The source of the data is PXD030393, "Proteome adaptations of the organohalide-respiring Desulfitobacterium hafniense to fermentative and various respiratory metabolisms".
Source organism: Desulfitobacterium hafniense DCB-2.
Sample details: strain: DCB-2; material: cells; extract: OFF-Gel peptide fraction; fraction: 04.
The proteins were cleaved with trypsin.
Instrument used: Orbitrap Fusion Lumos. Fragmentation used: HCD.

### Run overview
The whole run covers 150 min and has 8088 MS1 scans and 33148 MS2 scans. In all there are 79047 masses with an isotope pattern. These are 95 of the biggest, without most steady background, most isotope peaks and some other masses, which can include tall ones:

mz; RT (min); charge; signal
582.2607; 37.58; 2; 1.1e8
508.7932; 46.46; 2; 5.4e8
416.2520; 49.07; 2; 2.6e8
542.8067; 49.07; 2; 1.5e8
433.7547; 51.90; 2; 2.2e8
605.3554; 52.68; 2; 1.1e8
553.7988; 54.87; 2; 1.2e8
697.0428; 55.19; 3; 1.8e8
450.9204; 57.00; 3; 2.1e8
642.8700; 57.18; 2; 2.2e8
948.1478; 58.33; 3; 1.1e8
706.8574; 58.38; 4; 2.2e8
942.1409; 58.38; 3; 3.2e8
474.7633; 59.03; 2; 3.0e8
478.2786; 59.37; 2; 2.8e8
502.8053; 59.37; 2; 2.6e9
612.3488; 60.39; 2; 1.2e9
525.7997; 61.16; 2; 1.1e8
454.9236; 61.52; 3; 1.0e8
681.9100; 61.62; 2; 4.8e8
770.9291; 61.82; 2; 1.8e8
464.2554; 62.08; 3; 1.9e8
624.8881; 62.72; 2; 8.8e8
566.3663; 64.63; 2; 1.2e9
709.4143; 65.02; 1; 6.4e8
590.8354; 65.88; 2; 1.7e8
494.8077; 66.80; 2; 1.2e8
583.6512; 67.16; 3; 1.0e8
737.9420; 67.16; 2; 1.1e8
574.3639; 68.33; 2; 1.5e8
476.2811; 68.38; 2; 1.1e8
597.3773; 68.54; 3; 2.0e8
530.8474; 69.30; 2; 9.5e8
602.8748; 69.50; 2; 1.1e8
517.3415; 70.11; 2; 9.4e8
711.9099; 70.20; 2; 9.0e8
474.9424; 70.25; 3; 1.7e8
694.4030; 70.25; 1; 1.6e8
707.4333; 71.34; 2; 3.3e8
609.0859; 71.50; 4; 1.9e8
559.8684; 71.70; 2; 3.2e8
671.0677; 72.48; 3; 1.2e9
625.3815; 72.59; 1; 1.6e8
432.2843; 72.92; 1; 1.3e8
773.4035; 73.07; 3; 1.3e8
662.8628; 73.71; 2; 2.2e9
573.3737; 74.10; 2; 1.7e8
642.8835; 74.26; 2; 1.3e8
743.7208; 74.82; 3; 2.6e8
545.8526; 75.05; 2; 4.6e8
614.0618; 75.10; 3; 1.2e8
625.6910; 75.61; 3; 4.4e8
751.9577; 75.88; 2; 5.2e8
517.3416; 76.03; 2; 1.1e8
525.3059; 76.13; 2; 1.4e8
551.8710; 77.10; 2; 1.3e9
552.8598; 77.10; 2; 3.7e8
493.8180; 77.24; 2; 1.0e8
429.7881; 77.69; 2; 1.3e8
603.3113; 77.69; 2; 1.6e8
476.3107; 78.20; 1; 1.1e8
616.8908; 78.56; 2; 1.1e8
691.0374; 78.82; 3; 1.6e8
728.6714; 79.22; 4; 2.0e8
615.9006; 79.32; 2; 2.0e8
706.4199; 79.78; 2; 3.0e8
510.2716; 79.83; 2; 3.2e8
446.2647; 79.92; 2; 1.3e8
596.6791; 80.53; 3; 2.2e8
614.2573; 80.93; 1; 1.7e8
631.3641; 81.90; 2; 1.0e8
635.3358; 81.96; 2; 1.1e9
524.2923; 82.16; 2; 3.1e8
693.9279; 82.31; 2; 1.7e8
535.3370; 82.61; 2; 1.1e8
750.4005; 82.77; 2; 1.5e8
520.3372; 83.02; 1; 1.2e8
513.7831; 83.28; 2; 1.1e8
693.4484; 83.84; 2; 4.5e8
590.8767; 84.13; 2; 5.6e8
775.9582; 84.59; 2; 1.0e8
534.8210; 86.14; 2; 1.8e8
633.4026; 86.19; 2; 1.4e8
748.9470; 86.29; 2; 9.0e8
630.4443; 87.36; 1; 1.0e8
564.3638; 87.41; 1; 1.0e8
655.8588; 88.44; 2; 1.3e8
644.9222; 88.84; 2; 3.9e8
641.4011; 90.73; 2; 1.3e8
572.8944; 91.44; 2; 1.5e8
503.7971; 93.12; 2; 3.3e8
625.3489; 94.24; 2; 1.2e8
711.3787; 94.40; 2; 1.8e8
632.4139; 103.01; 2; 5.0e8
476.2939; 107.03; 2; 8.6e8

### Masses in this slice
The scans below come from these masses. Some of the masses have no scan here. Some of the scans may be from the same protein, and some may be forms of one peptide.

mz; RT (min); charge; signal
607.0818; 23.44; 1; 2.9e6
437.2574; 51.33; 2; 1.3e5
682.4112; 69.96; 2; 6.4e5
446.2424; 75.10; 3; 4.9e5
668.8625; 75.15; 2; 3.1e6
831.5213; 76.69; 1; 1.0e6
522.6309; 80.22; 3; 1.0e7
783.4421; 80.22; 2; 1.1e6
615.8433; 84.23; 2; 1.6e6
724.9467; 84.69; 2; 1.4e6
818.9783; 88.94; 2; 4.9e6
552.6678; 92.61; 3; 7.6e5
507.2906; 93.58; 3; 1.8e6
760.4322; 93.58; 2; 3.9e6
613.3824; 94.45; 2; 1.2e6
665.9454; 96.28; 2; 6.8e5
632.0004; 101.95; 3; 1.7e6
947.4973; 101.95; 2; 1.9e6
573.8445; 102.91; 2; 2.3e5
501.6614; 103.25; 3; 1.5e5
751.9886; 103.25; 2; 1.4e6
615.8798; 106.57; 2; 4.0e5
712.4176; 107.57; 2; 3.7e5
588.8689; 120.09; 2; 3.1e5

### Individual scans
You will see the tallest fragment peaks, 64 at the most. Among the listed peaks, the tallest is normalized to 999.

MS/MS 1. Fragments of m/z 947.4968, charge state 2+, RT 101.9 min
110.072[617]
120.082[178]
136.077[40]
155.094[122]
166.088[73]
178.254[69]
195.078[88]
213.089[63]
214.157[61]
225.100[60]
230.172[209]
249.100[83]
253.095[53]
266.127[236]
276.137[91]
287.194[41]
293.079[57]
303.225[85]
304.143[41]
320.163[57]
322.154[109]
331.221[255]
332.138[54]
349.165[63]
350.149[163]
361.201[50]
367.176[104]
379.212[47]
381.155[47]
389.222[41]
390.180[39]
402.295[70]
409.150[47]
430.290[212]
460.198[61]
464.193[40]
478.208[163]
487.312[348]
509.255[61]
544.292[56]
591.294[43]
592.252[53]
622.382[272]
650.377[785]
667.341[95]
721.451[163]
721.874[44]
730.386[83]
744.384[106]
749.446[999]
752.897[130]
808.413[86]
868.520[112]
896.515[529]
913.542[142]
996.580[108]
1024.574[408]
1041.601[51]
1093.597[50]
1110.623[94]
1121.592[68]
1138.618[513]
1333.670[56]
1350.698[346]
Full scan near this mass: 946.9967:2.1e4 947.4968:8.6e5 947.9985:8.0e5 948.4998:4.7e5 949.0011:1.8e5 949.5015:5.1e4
Peptide candidates: {"[+229.1629]-TVGYVFQNPDHQIF": "99%"}
Labelled peaks:
110.072: immonium H
120.082: immonium F
136.077: immonium Y
166.088: y1
213.089: PD internal
225.100: DH-CO internal
230.172: cleaved tag
253.095: DH internal
266.127: HQ internal
276.137: FQ internal
303.225: a1
320.163: VGY internal
331.221: b1
350.149: PDH internal
379.212: HQI internal
381.155: DHQ internal
389.222: y3-H2O
390.180: FQN internal
402.295: a2
430.290: b2
464.193: NPDH internal
478.208: PDHQ internal
487.312: b3
544.292: y4
591.294: PDHQI internal
622.382: a4
650.377: b4
721.451: a5
744.384: b11++
749.446: b5
808.413: b12++
868.520: a6
896.515: b6
996.580: a7
1024.574: b7
1110.623: a8
1121.592: b8-NH3
1138.618: b8
1333.670: b10-NH3
1350.698: b10

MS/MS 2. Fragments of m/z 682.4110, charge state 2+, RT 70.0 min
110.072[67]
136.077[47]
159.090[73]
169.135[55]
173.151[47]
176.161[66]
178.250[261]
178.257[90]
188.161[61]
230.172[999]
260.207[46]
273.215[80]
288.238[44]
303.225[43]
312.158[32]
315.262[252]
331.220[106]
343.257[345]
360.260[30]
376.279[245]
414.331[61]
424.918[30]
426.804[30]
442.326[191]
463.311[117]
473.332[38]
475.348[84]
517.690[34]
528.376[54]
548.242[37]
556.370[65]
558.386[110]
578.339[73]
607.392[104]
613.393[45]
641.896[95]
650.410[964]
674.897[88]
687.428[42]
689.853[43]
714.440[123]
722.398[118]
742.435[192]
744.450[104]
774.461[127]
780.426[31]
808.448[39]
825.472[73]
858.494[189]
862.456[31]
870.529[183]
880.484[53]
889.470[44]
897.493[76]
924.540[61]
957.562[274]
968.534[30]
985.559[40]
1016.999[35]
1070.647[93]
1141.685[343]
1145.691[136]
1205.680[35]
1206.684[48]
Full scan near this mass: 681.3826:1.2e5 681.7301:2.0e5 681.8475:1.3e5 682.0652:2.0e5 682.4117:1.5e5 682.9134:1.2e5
Peptide candidates: {"[+229.1629]-IVNGEM[+15.9949]VK[+229.1629]": "99%"}
Labelled peaks:
230.172: cleaved tag
315.262: a1
343.257: b1
376.279: y1
414.331: a2
442.326: b2
475.348: y2
528.376: a3
556.370: b3
558.386: y3-CH4SO
613.393: b4
650.410: prec-CH4SO++
687.428: y4-CH4SO
714.440: a5
742.435: b5
744.450: y5-CH4SO
808.448: y5
825.472: b6-CH4SO
858.494: y6-CH4SO
889.470: b6
924.540: b7-CH4SO
957.562: y7-CH4SO

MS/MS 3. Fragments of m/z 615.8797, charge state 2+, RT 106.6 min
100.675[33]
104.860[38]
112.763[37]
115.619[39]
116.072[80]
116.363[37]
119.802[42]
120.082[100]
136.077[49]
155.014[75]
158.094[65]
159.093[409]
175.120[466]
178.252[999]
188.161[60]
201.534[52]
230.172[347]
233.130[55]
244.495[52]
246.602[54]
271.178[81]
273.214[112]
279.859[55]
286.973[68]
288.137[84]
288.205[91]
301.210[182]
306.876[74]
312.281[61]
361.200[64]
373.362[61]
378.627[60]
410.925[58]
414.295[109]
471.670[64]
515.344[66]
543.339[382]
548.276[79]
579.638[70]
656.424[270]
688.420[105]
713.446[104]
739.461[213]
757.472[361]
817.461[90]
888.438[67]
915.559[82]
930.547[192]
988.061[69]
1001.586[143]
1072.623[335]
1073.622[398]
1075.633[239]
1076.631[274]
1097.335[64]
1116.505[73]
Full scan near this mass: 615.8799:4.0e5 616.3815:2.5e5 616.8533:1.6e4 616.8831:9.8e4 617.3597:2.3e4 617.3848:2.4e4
Peptide candidates: {"[+229.1629]-ALELTWLR": "99%"}
Labelled peaks:
158.094: y1-NH3
159.093: immonium W
175.120: y1
230.172: cleaved tag
271.178: y2-NH3
273.214: a1
288.205: y2
301.210: b1
414.295: b2
515.344: a3
543.339: b3
656.424: b4
688.420: y5
739.461: b5-H2O
757.472: b5
817.461: y6
930.547: y7

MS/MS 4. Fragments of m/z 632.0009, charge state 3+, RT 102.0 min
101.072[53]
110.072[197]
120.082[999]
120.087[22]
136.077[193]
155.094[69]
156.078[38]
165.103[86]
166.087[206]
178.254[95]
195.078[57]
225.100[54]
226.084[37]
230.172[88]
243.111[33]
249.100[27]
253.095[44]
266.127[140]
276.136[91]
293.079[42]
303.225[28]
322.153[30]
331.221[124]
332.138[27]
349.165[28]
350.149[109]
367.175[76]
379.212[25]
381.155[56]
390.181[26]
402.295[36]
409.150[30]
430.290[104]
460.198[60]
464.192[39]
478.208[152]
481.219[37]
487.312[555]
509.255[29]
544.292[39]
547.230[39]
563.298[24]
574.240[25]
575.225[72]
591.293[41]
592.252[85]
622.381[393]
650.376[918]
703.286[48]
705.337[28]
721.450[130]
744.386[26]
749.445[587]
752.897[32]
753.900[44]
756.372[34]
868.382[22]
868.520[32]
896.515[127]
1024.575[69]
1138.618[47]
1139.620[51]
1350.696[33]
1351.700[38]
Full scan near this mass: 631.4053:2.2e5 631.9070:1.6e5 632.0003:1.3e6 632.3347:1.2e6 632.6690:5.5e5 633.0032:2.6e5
The same neutral mass as scan 1, in a different charge state and at about the same time. Shared peaks include that scan's b5, b6, b7, b8, b10, b11++, y1 and y4.
Peptide candidates: {"[+229.1629]-TVGYVFQNPDHQIF": "99%"}
Labelled peaks:
101.072: immonium Q
110.072: immonium H
120.082: immonium F
136.077: immonium Y
166.087: y1
225.100: DH-CO internal
230.172: cleaved tag
243.111: QN internal
253.095: DH internal
266.127: HQ internal
276.136: FQ internal
303.225: a1
331.221: b1
350.149: PDH internal
379.212: HQI internal
381.155: DHQ internal
390.181: FQN internal
402.295: a2
430.290: b2
464.192: NPDH internal
478.208: PDHQ internal
487.312: b3
544.292: y4
591.293: PDHQI internal
622.381: a4
650.376: b4
721.450: a5
744.386: b11++
749.445: b5
756.372: y6
868.520: a6
896.515: b6
1024.575: b7
1138.618: b8
1139.620: b8 M+1
1350.696: b10
1351.700: b10 M+1

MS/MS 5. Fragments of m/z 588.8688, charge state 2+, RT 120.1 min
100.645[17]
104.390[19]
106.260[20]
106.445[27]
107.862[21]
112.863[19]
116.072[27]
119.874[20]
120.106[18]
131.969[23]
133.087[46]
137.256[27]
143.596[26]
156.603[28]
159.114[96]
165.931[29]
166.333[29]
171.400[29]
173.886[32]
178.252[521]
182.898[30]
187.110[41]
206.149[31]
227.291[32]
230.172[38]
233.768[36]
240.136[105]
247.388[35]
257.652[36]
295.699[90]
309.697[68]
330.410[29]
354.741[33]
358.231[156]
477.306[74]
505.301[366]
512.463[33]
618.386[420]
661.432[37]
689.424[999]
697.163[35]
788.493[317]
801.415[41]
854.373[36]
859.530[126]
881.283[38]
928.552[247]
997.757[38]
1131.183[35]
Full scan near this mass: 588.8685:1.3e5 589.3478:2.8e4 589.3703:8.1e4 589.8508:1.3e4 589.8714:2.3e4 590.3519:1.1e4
Peptide candidates: {"[+229.1629]-QFIAVASVL": "98%"}
Labelled peaks:
159.114: SV-CO internal
187.110: SV internal
230.172: cleaved tag
358.231: b1
477.306: a2
505.301: b2
618.386: b3
661.432: a4
689.424: b4
788.493: b5
859.530: b6
928.552: b7-H2O

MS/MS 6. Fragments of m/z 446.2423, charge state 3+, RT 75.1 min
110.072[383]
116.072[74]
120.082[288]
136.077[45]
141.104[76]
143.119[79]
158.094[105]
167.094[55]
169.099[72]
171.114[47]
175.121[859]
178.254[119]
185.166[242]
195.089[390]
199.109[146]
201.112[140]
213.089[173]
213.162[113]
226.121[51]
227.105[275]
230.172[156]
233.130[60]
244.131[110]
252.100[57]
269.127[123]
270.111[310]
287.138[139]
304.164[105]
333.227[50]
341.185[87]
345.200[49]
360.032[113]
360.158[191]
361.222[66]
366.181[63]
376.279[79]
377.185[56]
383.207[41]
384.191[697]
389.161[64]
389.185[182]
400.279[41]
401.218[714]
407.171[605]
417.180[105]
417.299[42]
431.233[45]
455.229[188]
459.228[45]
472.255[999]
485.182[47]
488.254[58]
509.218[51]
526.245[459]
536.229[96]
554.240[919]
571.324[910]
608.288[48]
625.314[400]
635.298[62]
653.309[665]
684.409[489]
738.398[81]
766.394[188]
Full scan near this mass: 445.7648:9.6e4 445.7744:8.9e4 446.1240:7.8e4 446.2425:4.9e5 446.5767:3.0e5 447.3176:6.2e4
Peptide candidates: {"HGPDFVLVAPER": "99%"}
Labelled peaks:
110.072: immonium H
120.082: immonium F
141.104: AP-CO internal
143.119: VA-CO internal
158.094: y1-NH3
167.094: a2
169.099: AP internal
171.114: VA internal
175.121: y1
185.166: VL-CO internal
195.089: b2
199.109: PE-CO internal
201.112: y3++
213.089: PD internal
213.162: VL internal
227.105: PE internal
270.111: GPD internal
287.138: y2-NH3
304.164: y2
360.158: PDF internal
383.207: y3-H2O
384.191: y3-NH3
389.161: b4-H2O
401.218: y3
407.171: b4
417.180: GPDF internal
455.229: y4-NH3
459.228: PDFV internal
472.255: y4
526.245: a5
536.229: b5-H2O
554.240: b5
571.324: y5
625.314: a6
635.298: b6-H2O
653.309: b6
684.409: y6
738.398: a7
766.394: b7

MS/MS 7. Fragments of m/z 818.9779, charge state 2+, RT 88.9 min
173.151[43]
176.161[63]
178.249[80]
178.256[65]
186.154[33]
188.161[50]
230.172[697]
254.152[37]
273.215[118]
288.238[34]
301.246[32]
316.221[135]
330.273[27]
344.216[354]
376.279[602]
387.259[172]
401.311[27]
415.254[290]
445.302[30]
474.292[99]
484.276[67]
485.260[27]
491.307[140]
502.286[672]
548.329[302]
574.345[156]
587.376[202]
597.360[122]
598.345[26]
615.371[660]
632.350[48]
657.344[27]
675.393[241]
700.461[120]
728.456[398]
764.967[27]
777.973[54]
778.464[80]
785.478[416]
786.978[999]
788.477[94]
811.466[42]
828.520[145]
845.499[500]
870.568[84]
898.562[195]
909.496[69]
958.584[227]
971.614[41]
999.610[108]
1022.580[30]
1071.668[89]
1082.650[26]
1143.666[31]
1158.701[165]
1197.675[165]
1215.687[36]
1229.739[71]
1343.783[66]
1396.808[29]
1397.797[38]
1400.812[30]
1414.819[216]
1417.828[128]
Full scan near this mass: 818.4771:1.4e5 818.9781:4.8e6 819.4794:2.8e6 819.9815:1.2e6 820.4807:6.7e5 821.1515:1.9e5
Peptide candidates: unassigned

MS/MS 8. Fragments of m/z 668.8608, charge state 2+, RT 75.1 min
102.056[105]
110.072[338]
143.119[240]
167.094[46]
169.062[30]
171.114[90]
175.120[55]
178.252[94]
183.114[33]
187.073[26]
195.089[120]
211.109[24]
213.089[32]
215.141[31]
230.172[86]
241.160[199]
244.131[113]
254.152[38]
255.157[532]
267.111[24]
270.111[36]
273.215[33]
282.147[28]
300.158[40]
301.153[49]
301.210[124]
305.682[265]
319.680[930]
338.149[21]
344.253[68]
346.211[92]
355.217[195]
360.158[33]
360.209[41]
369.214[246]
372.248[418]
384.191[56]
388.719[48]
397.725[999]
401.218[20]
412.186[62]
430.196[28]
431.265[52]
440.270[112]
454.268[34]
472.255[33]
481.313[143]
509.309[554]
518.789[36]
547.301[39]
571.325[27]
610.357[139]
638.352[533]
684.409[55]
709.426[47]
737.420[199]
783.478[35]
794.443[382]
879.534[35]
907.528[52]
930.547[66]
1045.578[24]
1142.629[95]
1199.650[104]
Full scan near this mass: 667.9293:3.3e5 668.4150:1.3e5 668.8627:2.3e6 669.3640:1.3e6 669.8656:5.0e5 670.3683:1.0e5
Same neutral mass as scan 6, at another charge and at about the same time. The peaks in common include that scan's b2, y1, y3, y4, y5 and y6.
Peptide candidates: {"HGPDFVLVAPER": "90%"}
Labelled peaks:
102.056: immonium E
110.072: immonium H
167.094: a2
175.120: y1
195.089: b2
384.191: y3-NH3
401.218: y3
472.255: y4
571.325: y5
684.409: y6
783.478: y7
930.547: y8
1045.578: y9
1142.629: y10
1199.650: y11

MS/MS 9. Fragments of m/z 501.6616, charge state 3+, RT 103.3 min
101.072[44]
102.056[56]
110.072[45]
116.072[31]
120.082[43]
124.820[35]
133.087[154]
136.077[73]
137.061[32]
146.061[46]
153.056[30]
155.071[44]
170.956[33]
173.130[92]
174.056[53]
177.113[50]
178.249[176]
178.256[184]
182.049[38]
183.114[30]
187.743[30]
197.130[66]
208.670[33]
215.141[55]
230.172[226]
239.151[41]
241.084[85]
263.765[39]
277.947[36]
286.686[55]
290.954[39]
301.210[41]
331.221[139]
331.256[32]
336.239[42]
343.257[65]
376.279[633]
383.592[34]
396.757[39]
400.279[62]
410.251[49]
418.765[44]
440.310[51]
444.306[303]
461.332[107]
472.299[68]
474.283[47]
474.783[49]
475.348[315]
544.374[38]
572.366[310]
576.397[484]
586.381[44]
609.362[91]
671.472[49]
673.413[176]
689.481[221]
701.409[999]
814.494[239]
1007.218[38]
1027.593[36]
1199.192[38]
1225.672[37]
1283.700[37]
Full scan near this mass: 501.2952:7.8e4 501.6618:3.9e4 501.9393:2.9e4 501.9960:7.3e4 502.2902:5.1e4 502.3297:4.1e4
Peptide candidates: {"[+229.1629]-TLQEILTVK[+229.1629]": "99%"}
Labelled peaks:
101.072: immonium Q
102.056: immonium E
197.130: LT-H2O internal
215.141: LT internal
230.172: cleaved tag
331.221: b1
336.239: y4-H2O++
376.279: y1
444.306: b2
475.348: y2
544.374: a3
572.366: b3
576.397: y3
671.472: y4-H2O
673.413: a4
689.481: y4
701.409: b4
814.494: b5

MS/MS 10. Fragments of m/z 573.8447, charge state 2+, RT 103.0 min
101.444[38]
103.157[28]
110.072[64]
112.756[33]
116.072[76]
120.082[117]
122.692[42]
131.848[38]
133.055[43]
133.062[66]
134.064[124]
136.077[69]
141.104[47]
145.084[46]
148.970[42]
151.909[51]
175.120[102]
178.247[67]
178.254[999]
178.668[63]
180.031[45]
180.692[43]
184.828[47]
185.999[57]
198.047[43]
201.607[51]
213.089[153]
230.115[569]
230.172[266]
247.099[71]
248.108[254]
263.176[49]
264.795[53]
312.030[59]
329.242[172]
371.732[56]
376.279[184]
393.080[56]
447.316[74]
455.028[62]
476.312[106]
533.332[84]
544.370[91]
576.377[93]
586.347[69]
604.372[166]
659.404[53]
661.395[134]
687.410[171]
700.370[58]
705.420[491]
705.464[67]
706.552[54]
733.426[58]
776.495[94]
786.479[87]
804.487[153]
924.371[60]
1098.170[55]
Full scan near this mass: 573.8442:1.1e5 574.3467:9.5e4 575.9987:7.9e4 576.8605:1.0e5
Peptide candidates: {"[+229.1629]-VFGATVIPN": "99%"}
Labelled peaks:
120.082: immonium F
133.062: y1
213.089: y2-NH3
230.115: y2
230.172: cleaved tag
329.242: b1
476.312: b2
533.332: b3
576.377: a4
604.372: b4
687.410: b5-H2O
705.420: b5
776.495: a6
786.479: b6-H2O
804.487: b6

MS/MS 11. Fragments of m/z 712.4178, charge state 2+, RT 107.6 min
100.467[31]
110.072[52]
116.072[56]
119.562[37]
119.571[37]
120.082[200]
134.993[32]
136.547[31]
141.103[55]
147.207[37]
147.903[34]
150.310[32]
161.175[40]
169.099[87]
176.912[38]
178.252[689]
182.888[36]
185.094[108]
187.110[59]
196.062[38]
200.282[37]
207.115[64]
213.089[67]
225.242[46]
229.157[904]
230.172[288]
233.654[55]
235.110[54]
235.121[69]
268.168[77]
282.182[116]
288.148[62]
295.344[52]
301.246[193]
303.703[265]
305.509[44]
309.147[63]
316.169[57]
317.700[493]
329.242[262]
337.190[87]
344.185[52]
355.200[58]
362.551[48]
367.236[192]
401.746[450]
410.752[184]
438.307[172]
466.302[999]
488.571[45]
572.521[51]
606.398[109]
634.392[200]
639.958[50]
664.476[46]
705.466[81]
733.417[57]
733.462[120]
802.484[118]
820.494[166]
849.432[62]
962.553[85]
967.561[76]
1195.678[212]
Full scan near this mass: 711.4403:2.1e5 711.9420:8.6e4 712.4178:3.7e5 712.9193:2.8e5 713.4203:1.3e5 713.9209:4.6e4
Peptide candidates: {"[+229.1629]-VHPAVSFLDPL": "99%"}
Labelled peaks:
110.072: immonium H
120.082: immonium F
141.103: PA-CO internal
169.099: PA internal
185.094: DP-CO internal
187.110: VS internal
207.115: SF-CO internal
213.089: DP internal
229.157: y2
230.172: cleaved tag
235.110: SF internal
235.121: HP internal
268.168: PAV internal
301.246: a1
329.242: b1
344.185: y3
355.200: PAVS internal
367.236: b5++
401.746: b6-H2O++
410.752: b6++
438.307: a2
466.302: b2
606.398: a4
634.392: b4
705.466: a5
733.462: b5
802.484: b6-H2O
820.494: b6
967.561: b7
1195.678: b9

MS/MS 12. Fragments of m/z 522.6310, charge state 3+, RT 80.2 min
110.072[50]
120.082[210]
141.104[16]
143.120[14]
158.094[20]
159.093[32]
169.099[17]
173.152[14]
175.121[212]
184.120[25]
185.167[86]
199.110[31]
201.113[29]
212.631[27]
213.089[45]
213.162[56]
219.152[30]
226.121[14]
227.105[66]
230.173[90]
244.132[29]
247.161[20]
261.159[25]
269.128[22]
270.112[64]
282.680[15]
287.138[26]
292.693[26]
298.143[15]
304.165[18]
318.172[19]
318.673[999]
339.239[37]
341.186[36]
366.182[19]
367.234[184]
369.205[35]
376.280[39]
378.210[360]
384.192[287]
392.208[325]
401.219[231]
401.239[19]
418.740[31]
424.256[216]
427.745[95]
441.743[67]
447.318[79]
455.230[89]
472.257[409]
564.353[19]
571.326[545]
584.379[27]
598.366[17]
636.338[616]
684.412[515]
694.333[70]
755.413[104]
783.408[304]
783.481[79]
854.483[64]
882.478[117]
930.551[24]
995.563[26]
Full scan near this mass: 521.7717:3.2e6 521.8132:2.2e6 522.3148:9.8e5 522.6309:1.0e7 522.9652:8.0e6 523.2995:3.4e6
Relative to scan 8, the neutral mass is about 229.16 Da heavier. Shared peaks include that scan's y1, y3, y4, y5, y6, y7 and y8. Moved by the same mass: that scan's b2 to 424.256.
Peptide candidates: {"[+229.1629]-HGPDFVLVAPER": "99%"}
Labelled peaks:
110.072: immonium H
120.082: immonium F
141.104: AP-CO internal
158.094: y1-NH3
169.099: AP internal
175.121: y1
184.120: b1++
185.167: VL-CO internal
199.110: PE-CO internal
201.113: y3++
212.631: b2++
213.089: PD internal
213.162: VL internal
227.105: PE internal
230.173: cleaved tag
261.159: b3++
270.112: GPD internal
287.138: y2-NH3
298.143: APE internal
304.165: y2
318.673: b4++
339.239: a1
367.234: b1
384.192: y3-NH3
392.208: b5++
401.219: y3
424.256: b2
441.743: b6++
455.230: y4-NH3
472.257: y4
571.326: y5
636.338: b4
684.412: y6
755.413: a5
783.408: b5
783.481: y7
854.483: a6
882.478: b6
930.551: y8
995.563: b7

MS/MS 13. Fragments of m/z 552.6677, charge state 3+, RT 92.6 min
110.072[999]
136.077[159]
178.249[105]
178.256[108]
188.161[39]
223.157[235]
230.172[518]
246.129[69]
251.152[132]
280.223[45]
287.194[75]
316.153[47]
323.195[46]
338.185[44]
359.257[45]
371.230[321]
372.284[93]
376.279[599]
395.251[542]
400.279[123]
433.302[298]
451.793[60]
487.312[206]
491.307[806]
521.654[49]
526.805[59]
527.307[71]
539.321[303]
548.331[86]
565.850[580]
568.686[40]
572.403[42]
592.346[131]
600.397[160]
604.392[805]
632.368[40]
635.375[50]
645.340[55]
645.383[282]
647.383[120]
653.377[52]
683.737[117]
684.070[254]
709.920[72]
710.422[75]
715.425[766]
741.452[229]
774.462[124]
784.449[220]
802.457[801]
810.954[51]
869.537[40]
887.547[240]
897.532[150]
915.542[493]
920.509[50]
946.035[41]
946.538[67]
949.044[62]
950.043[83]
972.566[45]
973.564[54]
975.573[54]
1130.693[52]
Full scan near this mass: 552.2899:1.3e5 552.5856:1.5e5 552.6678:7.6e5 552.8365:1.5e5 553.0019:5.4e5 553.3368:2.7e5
Peptide candidates: {"[+229.1629]-GISLDSLHIDK[+229.1629]": "99%"}
Labelled peaks:
110.072: immonium H
223.157: LH-CO internal
230.172: cleaved tag
251.152: LH internal
287.194: b1
316.153: SLD internal
338.185: SLH internal
371.230: y4++
372.284: a2
376.279: y1
400.279: b2
487.312: b3
491.307: y2
526.805: b8++
527.307: b8++ M+1
572.403: a4
600.397: b4
604.392: y3
715.425: b5
741.452: y4
774.462: a6
784.449: b6-H2O
802.457: b6
887.547: a7
897.532: b7-H2O
915.542: b7

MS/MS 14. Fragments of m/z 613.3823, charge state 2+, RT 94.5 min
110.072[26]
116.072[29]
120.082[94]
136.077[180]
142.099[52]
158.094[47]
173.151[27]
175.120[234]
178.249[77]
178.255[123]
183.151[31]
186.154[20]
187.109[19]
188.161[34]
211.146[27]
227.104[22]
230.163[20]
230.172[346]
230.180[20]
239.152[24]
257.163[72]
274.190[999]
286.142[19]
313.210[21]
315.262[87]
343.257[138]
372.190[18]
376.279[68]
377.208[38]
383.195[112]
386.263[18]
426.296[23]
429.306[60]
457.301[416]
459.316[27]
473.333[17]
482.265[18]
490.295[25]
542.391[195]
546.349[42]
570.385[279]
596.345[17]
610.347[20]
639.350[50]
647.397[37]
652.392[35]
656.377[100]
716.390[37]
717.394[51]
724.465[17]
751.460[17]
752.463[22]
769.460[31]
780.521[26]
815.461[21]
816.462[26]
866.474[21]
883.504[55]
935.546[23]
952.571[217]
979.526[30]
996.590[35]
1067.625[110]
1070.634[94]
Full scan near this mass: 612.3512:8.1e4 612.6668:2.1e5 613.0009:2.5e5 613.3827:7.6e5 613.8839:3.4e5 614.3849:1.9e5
Peptide candidates: {"[+229.1629]-LNIPLGDVR": "99%"}
Labelled peaks:
158.094: y1-NH3
175.120: y1
183.151: IP-CO internal
211.146: IP internal
230.172: cleaved tag
257.163: y2-NH3
274.190: y2
286.142: LGD internal
315.262: a1
343.257: b1
372.190: y3-NH3
383.195: PLGD internal
429.306: a2
457.301: b2
482.265: PLGDV internal
542.391: a3
570.385: b3
639.350: y6-NH3
656.377: y6
769.460: y7
780.521: b5
866.474: y8-NH3
883.504: y8
935.546: b7-NH3
952.571: b7

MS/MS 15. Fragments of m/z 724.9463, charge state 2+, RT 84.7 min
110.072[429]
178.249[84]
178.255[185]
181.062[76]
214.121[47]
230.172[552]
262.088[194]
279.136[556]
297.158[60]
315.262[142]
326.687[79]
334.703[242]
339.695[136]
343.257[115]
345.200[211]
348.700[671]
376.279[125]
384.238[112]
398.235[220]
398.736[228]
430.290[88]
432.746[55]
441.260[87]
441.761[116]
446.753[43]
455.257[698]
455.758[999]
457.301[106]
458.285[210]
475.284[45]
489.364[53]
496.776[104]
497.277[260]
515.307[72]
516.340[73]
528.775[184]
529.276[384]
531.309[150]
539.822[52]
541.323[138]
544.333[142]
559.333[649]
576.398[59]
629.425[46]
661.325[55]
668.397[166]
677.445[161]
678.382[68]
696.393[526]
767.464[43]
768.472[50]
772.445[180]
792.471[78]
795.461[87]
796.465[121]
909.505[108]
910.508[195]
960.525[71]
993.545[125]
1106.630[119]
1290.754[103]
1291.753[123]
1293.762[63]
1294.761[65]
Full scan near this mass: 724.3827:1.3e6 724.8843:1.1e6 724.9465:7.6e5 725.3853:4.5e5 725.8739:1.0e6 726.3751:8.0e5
Peptide candidates: {"[+229.1629]-INSIDTSLK[+229.1629]": "90%"}
Labelled peaks:
230.172: cleaved tag
315.262: a1
343.257: b1
376.279: y1
457.301: b2
489.364: y2
516.340: a3
544.333: b3
576.398: y3
677.445: y4
772.445: b5
792.471: y5
960.525: b7
1106.630: y8

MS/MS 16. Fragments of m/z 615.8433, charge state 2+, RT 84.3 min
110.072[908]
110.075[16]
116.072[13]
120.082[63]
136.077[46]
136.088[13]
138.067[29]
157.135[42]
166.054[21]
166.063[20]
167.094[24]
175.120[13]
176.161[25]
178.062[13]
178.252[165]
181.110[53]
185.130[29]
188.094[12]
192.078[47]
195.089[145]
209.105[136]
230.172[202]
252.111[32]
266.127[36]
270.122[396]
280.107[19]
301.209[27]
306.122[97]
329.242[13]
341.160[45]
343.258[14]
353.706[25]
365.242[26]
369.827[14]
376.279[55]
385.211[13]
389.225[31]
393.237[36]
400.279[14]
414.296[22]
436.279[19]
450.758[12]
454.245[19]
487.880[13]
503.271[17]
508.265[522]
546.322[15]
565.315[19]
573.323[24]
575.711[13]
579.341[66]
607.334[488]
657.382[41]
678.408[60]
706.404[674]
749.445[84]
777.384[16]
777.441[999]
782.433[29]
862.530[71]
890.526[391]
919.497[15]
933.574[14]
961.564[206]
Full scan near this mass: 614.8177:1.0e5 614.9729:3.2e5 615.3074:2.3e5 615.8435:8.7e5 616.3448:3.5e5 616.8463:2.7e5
Peptide candidates: unknown

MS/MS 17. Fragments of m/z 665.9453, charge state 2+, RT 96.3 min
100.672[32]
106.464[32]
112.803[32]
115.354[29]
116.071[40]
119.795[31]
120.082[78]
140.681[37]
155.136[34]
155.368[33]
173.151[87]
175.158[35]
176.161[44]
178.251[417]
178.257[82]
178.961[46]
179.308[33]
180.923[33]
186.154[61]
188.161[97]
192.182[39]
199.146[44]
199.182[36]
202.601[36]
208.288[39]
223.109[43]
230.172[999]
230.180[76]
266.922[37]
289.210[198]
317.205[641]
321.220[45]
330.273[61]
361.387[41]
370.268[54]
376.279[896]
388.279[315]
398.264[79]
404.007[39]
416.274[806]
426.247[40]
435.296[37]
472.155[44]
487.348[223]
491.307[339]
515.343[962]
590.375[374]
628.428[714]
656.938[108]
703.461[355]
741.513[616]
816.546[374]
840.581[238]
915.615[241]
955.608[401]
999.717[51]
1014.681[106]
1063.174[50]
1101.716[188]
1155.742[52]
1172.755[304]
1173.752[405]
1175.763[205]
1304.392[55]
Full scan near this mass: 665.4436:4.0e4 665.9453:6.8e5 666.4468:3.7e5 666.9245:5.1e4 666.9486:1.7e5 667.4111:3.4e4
Peptide candidates: {"[+229.1629]-SVVLLVDK[+229.1629]": "99%"}
Labelled peaks:
199.146: VV internal
230.172: cleaved tag
289.210: a1
317.205: b1
376.279: y1
388.279: a2
398.264: b2-H2O
416.274: b2
487.348: a3
491.307: y2
515.343: b3
590.375: y3
628.428: b4
656.938: prec-H2O++
703.461: y4
741.513: b5
816.546: y5
840.581: b6
915.615: y6
955.608: b7
1014.681: y7

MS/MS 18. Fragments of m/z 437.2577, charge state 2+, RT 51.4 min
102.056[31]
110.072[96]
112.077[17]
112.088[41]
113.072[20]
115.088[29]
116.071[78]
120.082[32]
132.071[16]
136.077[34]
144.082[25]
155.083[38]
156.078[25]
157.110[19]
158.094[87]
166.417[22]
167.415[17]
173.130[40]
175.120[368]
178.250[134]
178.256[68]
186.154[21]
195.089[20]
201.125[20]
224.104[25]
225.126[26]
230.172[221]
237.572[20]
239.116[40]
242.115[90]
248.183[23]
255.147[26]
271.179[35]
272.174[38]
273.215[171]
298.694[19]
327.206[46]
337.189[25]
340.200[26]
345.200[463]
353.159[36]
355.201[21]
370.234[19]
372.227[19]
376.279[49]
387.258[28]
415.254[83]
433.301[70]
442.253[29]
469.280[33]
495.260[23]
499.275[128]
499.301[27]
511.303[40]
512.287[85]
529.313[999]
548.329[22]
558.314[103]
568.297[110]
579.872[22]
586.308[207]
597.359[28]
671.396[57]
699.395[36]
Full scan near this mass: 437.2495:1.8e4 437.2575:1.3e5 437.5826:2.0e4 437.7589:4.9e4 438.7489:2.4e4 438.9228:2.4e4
Peptide candidates: unidentified

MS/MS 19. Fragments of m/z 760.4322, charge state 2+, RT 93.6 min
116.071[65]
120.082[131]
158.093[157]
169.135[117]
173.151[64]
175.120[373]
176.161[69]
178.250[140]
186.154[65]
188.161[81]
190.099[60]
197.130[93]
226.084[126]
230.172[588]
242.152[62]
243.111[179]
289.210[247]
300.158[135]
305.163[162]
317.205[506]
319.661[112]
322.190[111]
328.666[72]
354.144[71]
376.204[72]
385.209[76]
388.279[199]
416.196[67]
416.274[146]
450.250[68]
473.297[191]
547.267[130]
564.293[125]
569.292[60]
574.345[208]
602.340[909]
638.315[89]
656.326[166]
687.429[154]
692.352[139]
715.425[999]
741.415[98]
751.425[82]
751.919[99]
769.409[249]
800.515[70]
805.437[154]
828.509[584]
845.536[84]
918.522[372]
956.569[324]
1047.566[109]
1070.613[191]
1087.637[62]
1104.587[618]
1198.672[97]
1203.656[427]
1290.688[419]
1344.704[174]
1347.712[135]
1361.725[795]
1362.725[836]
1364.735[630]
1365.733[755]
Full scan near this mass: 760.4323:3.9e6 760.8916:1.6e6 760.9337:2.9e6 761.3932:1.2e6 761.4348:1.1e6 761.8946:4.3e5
Peptide candidates: {"[+229.1629]-SVGELLQNQFR": "99%"}
Labelled peaks:
120.082: immonium F
158.093: y1-NH3
175.120: y1
230.172: cleaved tag
242.152: LQ internal
243.111: QN internal
289.210: a1
300.158: GEL internal
305.163: y2-NH3
317.205: b1
322.190: y2
388.279: a2
416.274: b2
450.250: y3
473.297: b3
547.267: y4-NH3
564.293: y4
574.345: a4
602.340: b4
687.429: a5
692.352: y5
715.425: b5
751.425: prec-H2O++
751.919: prec-NH3++
800.515: a6
805.437: y6
828.509: b6
918.522: y7
956.569: b7
1047.566: y8
1070.613: b8
1104.587: y9
1198.672: b9
1203.656: y10

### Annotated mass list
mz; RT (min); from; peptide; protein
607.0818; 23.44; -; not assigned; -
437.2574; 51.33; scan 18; not assigned; -
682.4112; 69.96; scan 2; [+229.1629]-IVNGEM[+15.9949]VK[+229.1629]; UvrB/UvrC protein (B8G1T1)
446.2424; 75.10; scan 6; HGPDFVLVAPER; rpoB
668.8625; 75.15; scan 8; HGPDFVLVAPER; rpoB
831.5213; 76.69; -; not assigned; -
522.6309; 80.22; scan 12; [+229.1629]-HGPDFVLVAPER; rpoB
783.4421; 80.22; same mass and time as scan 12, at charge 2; [+229.1629]-HGPDFVLVAPER; rpoB
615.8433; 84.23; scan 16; not assigned; -
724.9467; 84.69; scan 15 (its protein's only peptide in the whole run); [+229.1629]-INSIDTSLK[+229.1629]; Uncharacterized protein (B8FWB4) (rests on one peptide)
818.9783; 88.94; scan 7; not assigned; -
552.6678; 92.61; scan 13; [+229.1629]-GISLDSLHIDK[+229.1629]; Radical SAM domain protein (B8G2L8)
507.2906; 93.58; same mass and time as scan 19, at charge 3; [+229.1629]-SVGELLQNQFR; rpoB
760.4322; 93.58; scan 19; [+229.1629]-SVGELLQNQFR; rpoB
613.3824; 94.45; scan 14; [+229.1629]-LNIPLGDVR; Radical SAM domain protein (B8G2L8)
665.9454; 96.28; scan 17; [+229.1629]-SVVLLVDK[+229.1629]; MazG family protein (B8FZC0)
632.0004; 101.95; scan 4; [+229.1629]-TVGYVFQNPDHQIF; ABC transporter related (B8FSB6)
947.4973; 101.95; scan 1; [+229.1629]-TVGYVFQNPDHQIF; ABC transporter related (B8FSB6)
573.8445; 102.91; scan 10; [+229.1629]-VFGATVIPN; rpoB
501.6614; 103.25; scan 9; [+229.1629]-TLQEILTVK[+229.1629]; rpoB
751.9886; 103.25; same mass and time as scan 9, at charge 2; [+229.1629]-TLQEILTVK[+229.1629]; rpoB
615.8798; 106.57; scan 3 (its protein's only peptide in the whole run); [+229.1629]-ALELTWLR; Glyoxalase/bleomycin resistance protein/dioxygenase (B8G0E3) (rests on one peptide)
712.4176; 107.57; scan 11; [+229.1629]-VHPAVSFLDPL; MazG family protein (B8FZC0)
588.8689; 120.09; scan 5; [+229.1629]-QFIAVASVL; ABC transporter related (B8FSB6)

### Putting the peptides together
- Scans 1, 4 and 5: 2 peptides of ABC transporter related (Dhaf_3888, B8FSB6). These scans cover residues 394-407 and 459-467 of its 593 residues.
- Scans 6, 8, 9, 10, 12 and 19: 4 peptides of DNA-directed RNA polymerase subunit beta (rpoB, B8G1V8). These scans cover residues 155-163, 323-333, 506-517 and 993-1001 of its 1115 residues.
- Scans 11 and 17: 2 peptides of MazG family protein (Dhaf_0134, B8FZC0). These scans cover residues 100-107 and 116-126 of its 493 residues.
- Scans 13 and 14: 2 peptides of Radical SAM domain protein (Dhaf_3350, B8G2L8). These scans cover residues 103-113 and 258-266 of its 332 residues.